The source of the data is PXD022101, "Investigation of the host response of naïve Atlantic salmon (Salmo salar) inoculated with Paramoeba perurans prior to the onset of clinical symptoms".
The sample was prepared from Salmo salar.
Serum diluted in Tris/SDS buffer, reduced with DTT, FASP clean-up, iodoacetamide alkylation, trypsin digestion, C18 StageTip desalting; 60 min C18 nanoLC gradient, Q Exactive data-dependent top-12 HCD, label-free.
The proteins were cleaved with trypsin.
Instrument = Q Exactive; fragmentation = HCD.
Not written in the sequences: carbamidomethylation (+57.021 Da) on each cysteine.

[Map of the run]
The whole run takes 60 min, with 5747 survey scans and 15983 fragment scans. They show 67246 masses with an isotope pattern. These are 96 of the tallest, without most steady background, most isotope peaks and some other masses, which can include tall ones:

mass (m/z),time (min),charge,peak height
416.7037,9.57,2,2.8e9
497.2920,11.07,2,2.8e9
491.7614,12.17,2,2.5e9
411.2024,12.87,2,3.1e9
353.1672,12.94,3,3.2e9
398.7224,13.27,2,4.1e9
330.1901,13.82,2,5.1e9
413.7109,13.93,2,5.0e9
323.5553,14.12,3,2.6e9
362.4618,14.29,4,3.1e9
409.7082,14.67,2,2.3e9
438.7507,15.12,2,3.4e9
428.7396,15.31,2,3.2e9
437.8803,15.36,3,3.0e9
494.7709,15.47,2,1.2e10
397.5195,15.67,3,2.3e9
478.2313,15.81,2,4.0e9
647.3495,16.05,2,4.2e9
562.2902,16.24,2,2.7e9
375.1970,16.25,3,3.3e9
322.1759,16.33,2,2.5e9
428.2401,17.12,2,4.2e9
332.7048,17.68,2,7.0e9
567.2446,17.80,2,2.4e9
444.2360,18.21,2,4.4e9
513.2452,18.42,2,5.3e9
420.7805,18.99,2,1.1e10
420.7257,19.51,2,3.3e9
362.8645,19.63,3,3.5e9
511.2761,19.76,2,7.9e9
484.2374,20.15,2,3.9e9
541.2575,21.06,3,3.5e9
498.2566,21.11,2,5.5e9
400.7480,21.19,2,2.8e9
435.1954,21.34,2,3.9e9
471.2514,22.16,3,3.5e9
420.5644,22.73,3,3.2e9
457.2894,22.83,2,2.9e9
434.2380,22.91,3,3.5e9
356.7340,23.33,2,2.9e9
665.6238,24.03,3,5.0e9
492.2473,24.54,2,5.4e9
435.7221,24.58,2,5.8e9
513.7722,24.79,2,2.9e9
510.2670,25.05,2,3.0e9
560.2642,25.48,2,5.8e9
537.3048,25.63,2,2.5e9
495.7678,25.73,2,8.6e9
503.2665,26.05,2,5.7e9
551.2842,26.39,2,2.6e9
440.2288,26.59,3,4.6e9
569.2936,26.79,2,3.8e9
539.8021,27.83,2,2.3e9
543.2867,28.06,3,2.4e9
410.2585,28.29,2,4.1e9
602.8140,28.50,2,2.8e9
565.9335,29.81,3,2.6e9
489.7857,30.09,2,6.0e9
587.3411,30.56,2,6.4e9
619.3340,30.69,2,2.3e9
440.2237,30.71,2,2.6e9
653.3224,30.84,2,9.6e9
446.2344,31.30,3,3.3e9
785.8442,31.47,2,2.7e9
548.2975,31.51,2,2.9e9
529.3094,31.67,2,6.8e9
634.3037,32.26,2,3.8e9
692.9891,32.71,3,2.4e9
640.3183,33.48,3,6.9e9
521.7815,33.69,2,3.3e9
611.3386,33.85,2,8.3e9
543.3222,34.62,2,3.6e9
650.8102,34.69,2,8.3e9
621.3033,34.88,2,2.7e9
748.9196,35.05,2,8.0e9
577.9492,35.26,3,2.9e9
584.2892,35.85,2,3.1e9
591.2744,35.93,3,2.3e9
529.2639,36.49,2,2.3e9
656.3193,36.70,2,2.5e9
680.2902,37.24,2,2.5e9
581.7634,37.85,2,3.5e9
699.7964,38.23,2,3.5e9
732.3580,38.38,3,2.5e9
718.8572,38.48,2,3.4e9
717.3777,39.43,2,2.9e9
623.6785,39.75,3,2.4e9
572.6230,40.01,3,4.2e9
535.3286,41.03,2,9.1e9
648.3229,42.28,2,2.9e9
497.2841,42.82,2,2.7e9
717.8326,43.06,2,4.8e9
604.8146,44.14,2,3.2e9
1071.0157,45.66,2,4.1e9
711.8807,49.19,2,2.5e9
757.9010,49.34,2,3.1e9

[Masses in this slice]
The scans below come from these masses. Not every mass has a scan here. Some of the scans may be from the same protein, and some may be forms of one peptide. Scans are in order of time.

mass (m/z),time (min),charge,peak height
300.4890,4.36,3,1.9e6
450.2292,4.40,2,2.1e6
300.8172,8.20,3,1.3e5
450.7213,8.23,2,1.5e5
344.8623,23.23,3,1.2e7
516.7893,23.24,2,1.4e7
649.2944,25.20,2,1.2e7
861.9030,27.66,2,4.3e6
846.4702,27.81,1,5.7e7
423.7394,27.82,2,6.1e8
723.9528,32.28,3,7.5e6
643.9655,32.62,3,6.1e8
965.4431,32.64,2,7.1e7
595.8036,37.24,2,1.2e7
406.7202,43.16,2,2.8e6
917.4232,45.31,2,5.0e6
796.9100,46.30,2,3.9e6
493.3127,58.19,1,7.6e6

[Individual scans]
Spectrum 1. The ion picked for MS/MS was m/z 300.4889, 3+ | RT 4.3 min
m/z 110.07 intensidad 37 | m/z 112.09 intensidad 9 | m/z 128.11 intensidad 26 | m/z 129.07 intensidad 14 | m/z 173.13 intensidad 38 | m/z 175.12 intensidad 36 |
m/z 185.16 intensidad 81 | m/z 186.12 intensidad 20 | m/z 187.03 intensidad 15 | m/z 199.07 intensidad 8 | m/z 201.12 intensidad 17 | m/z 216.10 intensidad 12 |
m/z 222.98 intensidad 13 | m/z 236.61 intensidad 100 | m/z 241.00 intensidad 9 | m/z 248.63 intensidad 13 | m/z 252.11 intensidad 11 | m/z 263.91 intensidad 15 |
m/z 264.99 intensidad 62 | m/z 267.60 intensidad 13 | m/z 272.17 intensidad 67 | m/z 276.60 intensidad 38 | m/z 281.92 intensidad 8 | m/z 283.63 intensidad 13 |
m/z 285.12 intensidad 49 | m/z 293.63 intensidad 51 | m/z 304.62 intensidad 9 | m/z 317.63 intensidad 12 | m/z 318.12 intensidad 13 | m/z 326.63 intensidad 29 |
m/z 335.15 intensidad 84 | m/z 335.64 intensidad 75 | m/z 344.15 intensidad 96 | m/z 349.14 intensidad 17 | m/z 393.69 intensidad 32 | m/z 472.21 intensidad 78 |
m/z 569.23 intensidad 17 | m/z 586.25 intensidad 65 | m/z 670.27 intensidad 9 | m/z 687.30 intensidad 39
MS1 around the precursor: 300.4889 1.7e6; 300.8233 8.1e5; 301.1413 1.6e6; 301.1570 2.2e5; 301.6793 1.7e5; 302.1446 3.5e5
Best candidate: LVTNHCR
Confidence: very strong
Source protein: Prothrombin (LOC106561958, A0A1S3KUC3)
Marked peaks:
ion	m/z
immonium H	110.07
immonium R-NH3	112.09
internal-VT-CO	173.13
y1	175.12
a2	185.16
internal-VT	201.12
internal-TN	216.10
y3 2+	236.61
internal-NH	252.11
y4-NH3 2+	285.12
y4 2+	293.63
y2-NH3	318.12
y2	335.15
y5-NH3 2+	335.64
y5 2+	344.15
y6 2+	393.69
y3	472.21
y4-NH3	569.23
y4	586.25
y5-NH3	670.27
y5	687.30

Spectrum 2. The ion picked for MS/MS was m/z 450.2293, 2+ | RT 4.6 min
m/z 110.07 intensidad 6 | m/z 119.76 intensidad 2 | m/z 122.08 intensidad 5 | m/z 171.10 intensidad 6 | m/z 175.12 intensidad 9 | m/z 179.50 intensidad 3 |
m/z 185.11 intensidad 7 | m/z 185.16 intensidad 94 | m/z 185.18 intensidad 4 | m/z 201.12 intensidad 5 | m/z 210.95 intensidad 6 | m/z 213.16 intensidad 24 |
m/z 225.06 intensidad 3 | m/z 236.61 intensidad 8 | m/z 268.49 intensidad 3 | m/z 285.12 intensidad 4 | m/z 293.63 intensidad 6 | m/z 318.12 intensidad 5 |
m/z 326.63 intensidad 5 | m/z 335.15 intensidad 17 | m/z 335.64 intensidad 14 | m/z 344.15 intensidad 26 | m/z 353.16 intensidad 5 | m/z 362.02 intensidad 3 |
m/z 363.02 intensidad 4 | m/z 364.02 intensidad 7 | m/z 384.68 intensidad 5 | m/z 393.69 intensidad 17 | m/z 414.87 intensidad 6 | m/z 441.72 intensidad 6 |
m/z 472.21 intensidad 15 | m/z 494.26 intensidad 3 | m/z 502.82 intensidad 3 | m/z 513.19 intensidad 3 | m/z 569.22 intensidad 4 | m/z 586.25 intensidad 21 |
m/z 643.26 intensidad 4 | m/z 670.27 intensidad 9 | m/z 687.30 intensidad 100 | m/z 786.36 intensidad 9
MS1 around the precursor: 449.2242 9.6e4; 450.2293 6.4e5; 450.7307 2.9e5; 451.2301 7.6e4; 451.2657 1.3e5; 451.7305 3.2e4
Same neutral mass as scan 1, in a different charge state and at about the same time. Shared peaks include that scan's y1, y2, y3, y4, y4 2+, y5, y5 2+ and y6 2+.
Best candidate: LVTNHCR
Confidence: very strong
Source protein: Prothrombin (LOC106561958, A0A1S3KUC3)
Marked peaks:
ion	m/z
immonium H	110.07
y1	175.12
a2	185.16
internal-VT	201.12
b2	213.16
y4-NH3 2+	285.12
y4 2+	293.63
y2-NH3	318.12
y2	335.15
y5-NH3 2+	335.64
y5 2+	344.15
internal-TNH	353.16
y6-H2O 2+	384.68
y6 2+	393.69
prec-NH3 2+	441.72
y3	472.21
internal-TNHC	513.19
y4-NH3	569.22
y4	586.25
y5-NH3	670.27
y5	687.30
y6	786.36

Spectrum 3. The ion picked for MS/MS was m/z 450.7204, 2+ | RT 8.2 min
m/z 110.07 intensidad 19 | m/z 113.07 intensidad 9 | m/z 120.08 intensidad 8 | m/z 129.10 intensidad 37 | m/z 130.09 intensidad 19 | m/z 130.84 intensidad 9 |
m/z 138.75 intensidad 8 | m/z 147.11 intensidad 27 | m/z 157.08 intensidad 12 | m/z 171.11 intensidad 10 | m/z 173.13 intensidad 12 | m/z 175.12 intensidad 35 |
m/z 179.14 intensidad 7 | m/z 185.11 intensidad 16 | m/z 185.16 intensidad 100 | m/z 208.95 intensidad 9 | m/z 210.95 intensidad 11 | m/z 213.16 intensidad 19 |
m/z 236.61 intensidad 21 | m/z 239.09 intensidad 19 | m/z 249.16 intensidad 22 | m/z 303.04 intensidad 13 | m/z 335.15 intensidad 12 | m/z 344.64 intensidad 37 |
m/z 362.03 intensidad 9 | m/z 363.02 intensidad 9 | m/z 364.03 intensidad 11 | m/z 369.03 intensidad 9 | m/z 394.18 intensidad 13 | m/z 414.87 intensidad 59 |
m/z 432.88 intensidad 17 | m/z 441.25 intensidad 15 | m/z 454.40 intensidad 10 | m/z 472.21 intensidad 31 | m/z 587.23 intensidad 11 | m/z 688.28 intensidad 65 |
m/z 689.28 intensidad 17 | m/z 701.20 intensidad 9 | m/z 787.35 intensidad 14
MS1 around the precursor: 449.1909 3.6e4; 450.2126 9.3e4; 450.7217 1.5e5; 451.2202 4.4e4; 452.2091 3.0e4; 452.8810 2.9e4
Compared with scan 1, the neutral mass is about 0.98 Da heavier. Shared peaks include that scan's y1, y2 and y3. Moved by the same mass, divided by the ion's charge: that scan's y4 to 587.23, y5 to 688.28, y5 2+ to 344.64, y6 2+ to 394.18.
Best candidate: LVTN[Deamidated]HCR
Confidence: very strong
Source protein: Prothrombin (LOC106561958, A0A1S3KUC3)
Marked peaks:
ion	m/z
immonium H	110.07
y1	175.12
a2	185.16
b2	213.16
y2	335.15
y5 2+	344.64
y6 2+	394.18
y3	472.21
y4	587.23
y5	688.28
y6	787.35

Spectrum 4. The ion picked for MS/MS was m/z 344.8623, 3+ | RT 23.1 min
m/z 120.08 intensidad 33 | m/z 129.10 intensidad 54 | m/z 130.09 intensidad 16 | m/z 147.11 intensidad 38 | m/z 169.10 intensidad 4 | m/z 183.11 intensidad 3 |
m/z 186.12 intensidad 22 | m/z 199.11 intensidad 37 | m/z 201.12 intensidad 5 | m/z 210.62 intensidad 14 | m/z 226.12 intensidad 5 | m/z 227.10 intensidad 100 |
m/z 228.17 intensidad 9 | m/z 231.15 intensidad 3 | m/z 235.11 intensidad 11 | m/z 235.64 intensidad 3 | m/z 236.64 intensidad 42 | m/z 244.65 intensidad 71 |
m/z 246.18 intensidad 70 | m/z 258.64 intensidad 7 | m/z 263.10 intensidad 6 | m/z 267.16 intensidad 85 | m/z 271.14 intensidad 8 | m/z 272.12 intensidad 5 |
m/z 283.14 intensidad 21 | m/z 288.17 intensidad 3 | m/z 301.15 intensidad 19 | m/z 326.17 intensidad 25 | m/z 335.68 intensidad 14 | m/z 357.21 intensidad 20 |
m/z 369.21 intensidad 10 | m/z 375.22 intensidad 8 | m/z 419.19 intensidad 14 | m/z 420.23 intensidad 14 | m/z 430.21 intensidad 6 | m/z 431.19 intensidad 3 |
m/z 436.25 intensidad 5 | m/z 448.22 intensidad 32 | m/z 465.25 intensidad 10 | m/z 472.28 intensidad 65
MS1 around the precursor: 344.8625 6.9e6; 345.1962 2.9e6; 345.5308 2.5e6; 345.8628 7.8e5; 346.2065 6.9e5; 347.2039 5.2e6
Best candidate: GKDFIPEVK
Confidence: very strong
Source protein: Prothrombin (LOC106561958, A0A1S3KUC3) (or a close relative)
Marked peaks:
ion	m/z
immonium F	120.08
y1-H2O	129.10
y1-NH3	130.09
y1	147.11
b2-NH3	169.10
b2	186.12
internal-PE-CO	199.11
internal-PE	227.10
y2-H2O	228.17
internal-DF-CO	235.11
y4 2+	236.64
y2	246.18
internal-DF	263.10
b3-H2O	283.14
b3	301.15
internal-PEV	326.17
y3-H2O	357.21
y3	375.22
a4	420.23
b4-H2O	430.21
b4-NH3	431.19
b4	448.22
y4	472.28

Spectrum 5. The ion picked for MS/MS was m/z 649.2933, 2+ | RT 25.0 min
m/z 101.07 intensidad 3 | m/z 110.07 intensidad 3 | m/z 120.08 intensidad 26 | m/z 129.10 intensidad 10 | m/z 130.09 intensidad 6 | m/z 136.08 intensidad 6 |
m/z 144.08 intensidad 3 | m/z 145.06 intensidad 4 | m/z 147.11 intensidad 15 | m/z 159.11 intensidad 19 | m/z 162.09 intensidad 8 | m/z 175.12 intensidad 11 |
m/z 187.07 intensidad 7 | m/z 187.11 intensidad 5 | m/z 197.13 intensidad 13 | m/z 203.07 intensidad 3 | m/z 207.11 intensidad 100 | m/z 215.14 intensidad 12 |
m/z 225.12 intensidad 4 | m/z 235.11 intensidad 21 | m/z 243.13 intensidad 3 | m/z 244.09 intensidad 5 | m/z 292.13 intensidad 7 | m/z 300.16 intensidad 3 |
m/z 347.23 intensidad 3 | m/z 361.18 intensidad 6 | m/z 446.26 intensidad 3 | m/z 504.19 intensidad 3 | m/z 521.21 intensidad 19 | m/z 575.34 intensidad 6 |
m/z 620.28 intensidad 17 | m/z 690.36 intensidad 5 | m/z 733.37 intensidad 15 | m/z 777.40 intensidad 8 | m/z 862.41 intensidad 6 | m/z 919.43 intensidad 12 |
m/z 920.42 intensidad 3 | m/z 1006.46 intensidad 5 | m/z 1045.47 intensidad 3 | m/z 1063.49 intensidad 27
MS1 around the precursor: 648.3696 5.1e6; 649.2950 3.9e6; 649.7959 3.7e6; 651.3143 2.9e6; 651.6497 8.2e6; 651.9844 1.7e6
Best candidate: SFGSGELVCGER
Confidence: very strong
Source protein: Prothrombin (LOC106561958, A0A1S3KUC3)
Marked peaks:
ion	m/z
immonium F	120.08
internal-GS	145.06
y1	175.12
internal-GE	187.07
a2	207.11
internal-EL-CO	215.14
internal-EL-H2O	225.12
b2	235.11
internal-EL	243.13
b3	292.13
internal-GEL	300.16
y3	361.18
y4-NH3	504.19
y4	521.21
y5	620.28
y6	733.37
y7	862.41
y8	919.43
y9	1006.46
y10-H2O	1045.47
y10	1063.49

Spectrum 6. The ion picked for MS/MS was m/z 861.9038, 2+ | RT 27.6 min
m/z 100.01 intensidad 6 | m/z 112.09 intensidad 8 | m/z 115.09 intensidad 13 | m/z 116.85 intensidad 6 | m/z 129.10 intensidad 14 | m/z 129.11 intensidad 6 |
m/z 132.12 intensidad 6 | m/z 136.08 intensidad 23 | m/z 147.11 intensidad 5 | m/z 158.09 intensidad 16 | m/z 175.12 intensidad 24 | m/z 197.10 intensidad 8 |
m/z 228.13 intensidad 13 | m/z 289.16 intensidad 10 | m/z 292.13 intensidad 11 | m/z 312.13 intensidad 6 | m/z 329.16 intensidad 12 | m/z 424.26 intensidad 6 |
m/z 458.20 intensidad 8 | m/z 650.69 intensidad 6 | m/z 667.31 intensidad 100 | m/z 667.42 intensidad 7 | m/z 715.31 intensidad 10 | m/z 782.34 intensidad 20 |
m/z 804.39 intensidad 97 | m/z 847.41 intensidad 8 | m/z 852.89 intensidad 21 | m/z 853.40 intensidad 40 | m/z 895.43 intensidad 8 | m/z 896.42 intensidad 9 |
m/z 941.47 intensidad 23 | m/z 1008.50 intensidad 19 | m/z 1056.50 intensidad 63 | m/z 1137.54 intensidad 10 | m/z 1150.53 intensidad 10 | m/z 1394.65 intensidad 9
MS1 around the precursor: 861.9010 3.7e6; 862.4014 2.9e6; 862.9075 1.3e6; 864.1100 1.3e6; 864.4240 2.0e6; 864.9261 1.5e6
Best candidate: DGREQELIDSYQGGR
Confidence: very strong
Source protein: Prothrombin (LOC106561958, A0A1S3KUC3)
Marked peaks:
ion	m/z
immonium R-NH3	112.09
immonium R	129.11
immonium Y	136.08
y1-NH3	158.09
y1	175.12
y3	289.16
internal-YQ	292.13
b3-NH3	312.13
b3	329.16
b4	458.20
y6	667.31
b6	715.31
y7	782.34
y14 2+	804.39
prec-H2O 2+	852.89
prec-NH3 2+	853.40
y8	895.43
b8	941.47
y9	1008.50
b9	1056.50
y10	1137.54
y12	1394.65

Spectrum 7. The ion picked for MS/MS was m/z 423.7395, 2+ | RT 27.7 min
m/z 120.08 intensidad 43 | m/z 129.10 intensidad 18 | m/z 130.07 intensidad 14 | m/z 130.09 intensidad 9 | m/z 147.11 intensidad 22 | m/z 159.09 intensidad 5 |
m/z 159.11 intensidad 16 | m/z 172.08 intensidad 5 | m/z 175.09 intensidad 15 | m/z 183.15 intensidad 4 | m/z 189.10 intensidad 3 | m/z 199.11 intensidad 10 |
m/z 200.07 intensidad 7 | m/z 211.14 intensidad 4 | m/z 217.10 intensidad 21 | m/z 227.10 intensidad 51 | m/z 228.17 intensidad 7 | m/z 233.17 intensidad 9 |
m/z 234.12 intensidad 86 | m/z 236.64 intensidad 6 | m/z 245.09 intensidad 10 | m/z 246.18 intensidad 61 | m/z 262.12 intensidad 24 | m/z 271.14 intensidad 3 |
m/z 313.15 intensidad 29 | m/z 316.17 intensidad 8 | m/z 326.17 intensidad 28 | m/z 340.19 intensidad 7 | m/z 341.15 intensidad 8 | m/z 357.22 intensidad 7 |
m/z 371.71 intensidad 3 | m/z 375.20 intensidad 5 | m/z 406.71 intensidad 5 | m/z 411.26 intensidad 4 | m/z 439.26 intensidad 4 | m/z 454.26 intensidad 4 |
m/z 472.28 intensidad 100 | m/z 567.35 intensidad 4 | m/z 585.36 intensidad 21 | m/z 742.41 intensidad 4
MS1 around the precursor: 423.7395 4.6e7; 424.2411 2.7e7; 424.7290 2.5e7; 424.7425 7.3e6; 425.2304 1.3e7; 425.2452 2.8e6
Best candidate: NFIPEVK
Confidence: strong
Source protein: Prothrombin (LOC106561958, A0A1S3KUC3)
Marked peaks:
ion	m/z
immonium F	120.08
y1-H2O	129.10
y1-NH3	130.09
y1	147.11
internal-IP-CO	183.15
internal-PE-CO	199.11
internal-IP	211.14
internal-PE	227.10
y2-H2O	228.17
a2	234.12
y4 2+	236.64
b2-NH3	245.09
y2	246.18
b2	262.12
internal-PEV	326.17
internal-IPE	340.19
internal-IPEV	439.26
y4-H2O	454.26
y4	472.28
y5-H2O	567.35
y5	585.36

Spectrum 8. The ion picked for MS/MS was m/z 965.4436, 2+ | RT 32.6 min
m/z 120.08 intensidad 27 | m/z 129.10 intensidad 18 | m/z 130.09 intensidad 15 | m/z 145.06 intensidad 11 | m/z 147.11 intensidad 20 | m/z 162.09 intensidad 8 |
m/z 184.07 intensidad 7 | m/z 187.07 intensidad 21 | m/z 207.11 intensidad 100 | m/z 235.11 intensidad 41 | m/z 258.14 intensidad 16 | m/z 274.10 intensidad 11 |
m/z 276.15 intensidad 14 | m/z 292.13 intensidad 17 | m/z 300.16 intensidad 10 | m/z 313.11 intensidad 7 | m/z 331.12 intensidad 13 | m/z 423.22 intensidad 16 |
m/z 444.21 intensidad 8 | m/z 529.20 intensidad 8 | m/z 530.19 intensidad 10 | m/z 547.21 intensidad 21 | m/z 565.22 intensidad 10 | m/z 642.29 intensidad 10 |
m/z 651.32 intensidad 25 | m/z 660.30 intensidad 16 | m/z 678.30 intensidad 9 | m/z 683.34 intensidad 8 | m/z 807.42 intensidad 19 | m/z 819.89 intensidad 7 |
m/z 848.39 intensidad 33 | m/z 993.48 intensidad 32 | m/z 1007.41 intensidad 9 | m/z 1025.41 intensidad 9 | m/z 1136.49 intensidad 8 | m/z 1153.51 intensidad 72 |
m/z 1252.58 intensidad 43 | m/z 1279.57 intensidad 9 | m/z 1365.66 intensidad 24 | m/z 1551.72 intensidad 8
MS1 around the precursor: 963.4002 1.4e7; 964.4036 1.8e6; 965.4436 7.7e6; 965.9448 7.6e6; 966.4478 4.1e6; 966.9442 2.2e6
Against scan 5, the neutral mass is about 632.30 Da heavier. Recurring here: that scan's b2 and b3. Moved by the same mass: that scan's y1 to 807.42 (y6 here), y3 to 993.48 (y8 here), y4 to 1153.51 (y9 here), y5 to 1252.58 (y10 here), y6 to 1365.66 (y11 here).
Best candidate: SFGSGELVCGERPMFEK
Confidence: very strong
Source protein: Prothrombin (LOC106561958, A0A1S3KUC3)
Marked peaks:
ion	m/z
immonium F	120.08
y1-H2O	129.10
y1-NH3	130.09
internal-GS	145.06
y1	147.11
internal-GE	187.07
a2	207.11
b2	235.11
y2-H2O	258.14
y2	276.15
b3	292.13
internal-GEL	300.16
internal-GSGE	331.12
y3	423.22
b6-H2O	547.21
b6	565.22
y5	651.32
b7-H2O	660.30
b7	678.30
y11 2+	683.34
y6	807.42
y14 2+	819.89
y15 2+	848.39
y8	993.48
y9-NH3	1136.49
y9	1153.51
y10	1252.58
b12	1279.57
y11	1365.66
y13	1551.72

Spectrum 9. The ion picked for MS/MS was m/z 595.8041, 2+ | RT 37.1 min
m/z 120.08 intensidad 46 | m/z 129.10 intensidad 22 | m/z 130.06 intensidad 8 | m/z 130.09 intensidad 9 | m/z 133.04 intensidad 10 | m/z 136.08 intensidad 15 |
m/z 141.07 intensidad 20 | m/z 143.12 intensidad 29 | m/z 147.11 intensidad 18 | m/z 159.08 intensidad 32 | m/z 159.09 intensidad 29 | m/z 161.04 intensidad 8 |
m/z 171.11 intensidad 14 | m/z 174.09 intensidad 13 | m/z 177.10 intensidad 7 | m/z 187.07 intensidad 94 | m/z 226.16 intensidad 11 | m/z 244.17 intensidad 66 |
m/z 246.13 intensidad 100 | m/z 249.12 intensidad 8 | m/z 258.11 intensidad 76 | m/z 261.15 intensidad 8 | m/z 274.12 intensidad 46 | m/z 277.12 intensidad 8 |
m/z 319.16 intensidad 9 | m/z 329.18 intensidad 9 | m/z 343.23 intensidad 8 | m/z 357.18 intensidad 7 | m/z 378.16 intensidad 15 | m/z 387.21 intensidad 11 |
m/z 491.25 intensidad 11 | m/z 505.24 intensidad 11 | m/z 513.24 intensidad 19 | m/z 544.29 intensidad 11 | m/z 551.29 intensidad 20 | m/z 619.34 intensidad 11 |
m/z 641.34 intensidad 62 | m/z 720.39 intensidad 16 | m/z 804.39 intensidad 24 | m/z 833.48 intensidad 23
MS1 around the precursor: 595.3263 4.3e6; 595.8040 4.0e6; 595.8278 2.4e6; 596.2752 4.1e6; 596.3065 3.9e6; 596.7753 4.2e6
Best candidate: CILYPPWNK
Confidence: very strong
Source protein: Prothrombin (LOC106561958, A0A1S3KUC3)
Marked peaks:
ion	m/z
y1-H2O	129.10
y1-NH3	130.09
a1	133.04
immonium Y	136.08
y1	147.11
immonium W	159.09
a2	246.13
y2	261.15
b2	274.12
b3	387.21
y4	544.29
y5	641.34

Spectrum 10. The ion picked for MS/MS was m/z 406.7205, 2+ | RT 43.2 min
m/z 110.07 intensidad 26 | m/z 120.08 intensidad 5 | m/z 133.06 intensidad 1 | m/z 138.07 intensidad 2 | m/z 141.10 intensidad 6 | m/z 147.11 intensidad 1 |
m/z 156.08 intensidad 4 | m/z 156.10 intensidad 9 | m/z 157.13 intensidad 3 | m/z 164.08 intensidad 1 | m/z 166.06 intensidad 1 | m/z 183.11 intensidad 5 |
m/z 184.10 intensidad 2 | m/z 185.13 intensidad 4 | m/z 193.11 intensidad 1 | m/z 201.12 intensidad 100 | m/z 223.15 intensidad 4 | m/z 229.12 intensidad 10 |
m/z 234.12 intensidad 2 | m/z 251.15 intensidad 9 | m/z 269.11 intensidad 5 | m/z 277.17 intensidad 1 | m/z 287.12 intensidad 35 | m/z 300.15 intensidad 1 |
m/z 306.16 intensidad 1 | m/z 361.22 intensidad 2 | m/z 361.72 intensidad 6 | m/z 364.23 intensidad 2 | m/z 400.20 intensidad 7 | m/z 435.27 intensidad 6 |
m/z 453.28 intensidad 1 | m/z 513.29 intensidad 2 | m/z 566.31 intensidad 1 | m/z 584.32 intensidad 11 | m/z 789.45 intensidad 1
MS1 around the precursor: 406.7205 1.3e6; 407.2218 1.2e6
Best candidate: DIALLHM
Confidence: strong
Source protein: Prothrombin (LOC106561958, A0A1S3KUC3)
Marked peaks:
ion	m/z
immonium H	110.07
internal-IA-CO	157.13
internal-IA	185.13
a2	201.12
internal-LH-CO	223.15
b2	229.12
internal-LH	251.15
y2-H2O	269.11
y2	287.12
b3	300.15
internal-LLH	364.23
y3	400.20
internal-ALLH	435.27
y4	513.29
y5	584.32

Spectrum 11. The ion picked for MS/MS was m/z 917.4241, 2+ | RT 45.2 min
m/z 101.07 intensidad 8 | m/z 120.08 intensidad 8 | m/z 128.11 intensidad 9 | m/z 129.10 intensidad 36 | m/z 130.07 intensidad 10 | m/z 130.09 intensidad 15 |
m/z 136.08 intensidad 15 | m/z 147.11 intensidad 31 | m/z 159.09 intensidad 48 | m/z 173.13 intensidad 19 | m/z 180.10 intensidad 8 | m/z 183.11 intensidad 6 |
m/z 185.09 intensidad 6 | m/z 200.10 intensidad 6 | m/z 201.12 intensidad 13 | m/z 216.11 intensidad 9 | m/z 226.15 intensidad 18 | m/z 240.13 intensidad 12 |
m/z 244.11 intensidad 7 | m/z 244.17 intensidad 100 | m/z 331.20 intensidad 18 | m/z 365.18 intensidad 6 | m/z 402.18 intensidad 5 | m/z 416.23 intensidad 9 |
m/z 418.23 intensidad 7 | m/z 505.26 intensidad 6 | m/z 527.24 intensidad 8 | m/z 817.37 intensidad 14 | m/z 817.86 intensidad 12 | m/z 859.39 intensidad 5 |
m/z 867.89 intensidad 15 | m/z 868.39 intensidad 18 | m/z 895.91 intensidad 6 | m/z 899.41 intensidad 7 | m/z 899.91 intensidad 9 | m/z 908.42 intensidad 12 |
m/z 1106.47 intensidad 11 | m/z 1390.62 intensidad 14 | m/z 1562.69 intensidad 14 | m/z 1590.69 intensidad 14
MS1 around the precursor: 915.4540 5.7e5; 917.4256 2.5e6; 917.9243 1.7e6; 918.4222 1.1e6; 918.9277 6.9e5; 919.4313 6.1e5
Best candidate: VTGWGNLYETWSSSPK with a sodium ion in place of a proton (+21.982 Da) (unlocalised)
Confidence: strong
Source protein: Prothrombin (LOC106561958, A0A1S3KUC3)
Marked peaks:
ion	m/z
y1-H2O	129.10
y1-NH3	130.09
immonium Y	136.08
y1	147.11
immonium W	159.09
a2	173.13
b2-H2O	183.11
internal-SP	185.09
b2	201.12
internal-GW-CO	216.11
y2-H2O	226.15
b3-H2O	240.13
internal-GW	244.11
y2	244.17
y3	331.20
internal-TGWG	402.18
y4	418.23
y5	505.26
y14 2+	817.37
y15 2+	867.89
y15 2+ isotope	868.39
prec-H2O 2+	908.42
y9	1106.47
y12	1390.62
a14	1562.69
b14	1590.69

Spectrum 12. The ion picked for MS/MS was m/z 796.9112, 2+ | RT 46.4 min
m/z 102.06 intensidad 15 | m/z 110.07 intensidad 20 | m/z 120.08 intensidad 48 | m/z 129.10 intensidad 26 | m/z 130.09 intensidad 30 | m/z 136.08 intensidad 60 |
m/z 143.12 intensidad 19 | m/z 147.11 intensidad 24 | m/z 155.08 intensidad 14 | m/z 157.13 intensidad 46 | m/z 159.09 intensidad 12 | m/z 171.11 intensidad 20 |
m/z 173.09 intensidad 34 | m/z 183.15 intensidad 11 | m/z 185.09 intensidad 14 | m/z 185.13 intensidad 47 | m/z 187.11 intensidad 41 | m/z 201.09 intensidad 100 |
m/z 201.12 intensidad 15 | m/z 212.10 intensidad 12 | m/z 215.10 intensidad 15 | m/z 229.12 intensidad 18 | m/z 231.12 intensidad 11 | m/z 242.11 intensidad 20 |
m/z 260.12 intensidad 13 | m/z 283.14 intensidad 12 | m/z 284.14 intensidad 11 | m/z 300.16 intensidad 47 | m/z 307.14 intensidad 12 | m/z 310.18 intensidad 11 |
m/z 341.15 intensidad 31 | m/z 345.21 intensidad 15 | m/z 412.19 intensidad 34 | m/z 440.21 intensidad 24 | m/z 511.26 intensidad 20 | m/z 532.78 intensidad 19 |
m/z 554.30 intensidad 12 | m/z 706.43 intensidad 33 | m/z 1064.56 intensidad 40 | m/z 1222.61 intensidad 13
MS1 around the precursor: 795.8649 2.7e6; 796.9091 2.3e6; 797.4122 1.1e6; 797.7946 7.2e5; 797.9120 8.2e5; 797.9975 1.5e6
Best candidate: AEVASAPWQVMLYK
Confidence: very strong
Source protein: Prothrombin (LOC106561958, A0A1S3KUC3)
Marked peaks:
ion	m/z
immonium E	102.06
y1-H2O	129.10
y1-NH3	130.09
immonium Y	136.08
internal-VA-CO	143.12
y1	147.11
immonium W	159.09
internal-VA	171.11
a2	173.09
b2	201.09
internal-EV-CO	201.12
internal-EV	229.12
internal-PW	284.14
b3	300.16
y2	310.18
internal-PWQ	412.19
b5-H2O	440.21
internal-PWQV	511.26
y8 2+	532.78
y4	554.30
y8	1064.56
y10	1222.61

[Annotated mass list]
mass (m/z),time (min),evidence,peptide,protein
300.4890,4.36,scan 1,LVTNHCR,Prothrombin (A0A1S3KUC3)
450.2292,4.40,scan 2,LVTNHCR,Prothrombin (A0A1S3KUC3)
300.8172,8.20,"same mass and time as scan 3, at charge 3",LVTN[Deamidated]HCR,Prothrombin (A0A1S3KUC3)
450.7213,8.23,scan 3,LVTN[Deamidated]HCR,Prothrombin (A0A1S3KUC3)
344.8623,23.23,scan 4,GKDFIPEVK,Prothrombin (A0A1S3KUC3) (or a close relative)
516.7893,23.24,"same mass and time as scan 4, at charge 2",GKDFIPEVK,Prothrombin (A0A1S3KUC3) (or a close relative)
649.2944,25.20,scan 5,SFGSGELVCGER,Prothrombin (A0A1S3KUC3)
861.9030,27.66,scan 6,DGREQELIDSYQGGR,Prothrombin (A0A1S3KUC3)
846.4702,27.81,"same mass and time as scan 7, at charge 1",NFIPEVK,Prothrombin (A0A1S3KUC3)
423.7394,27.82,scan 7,NFIPEVK,Prothrombin (A0A1S3KUC3)
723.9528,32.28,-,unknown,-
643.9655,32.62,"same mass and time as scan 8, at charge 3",SFGSGELVCGERPMFEK,Prothrombin (A0A1S3KUC3)
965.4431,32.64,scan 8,SFGSGELVCGERPMFEK,Prothrombin (A0A1S3KUC3)
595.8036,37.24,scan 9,CILYPPWNK,Prothrombin (A0A1S3KUC3)
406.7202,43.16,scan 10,DIALLHM,Prothrombin (A0A1S3KUC3)
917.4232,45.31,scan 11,"VTGWGNLYETWSSSPK and a sodium ion in place of a proton (+21.982 Da), position not fixed by the fragments",Prothrombin (A0A1S3KUC3)
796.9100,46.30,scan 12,AEVASAPWQVMLYK,Prothrombin (A0A1S3KUC3)
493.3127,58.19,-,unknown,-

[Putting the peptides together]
- Scans 1, 2, 3, 4, 5, 6, 7, 8, 9, 10, 11 and 12: 10 peptides of Prothrombin (LOC106561958, A0A1S3KUC3). These scans cover residues 250-265, 325-341, 346-360, 367-380, 404-412, 459-465 and 498-513 of its 622 residues. 1 of the peptides could also come from a close relative.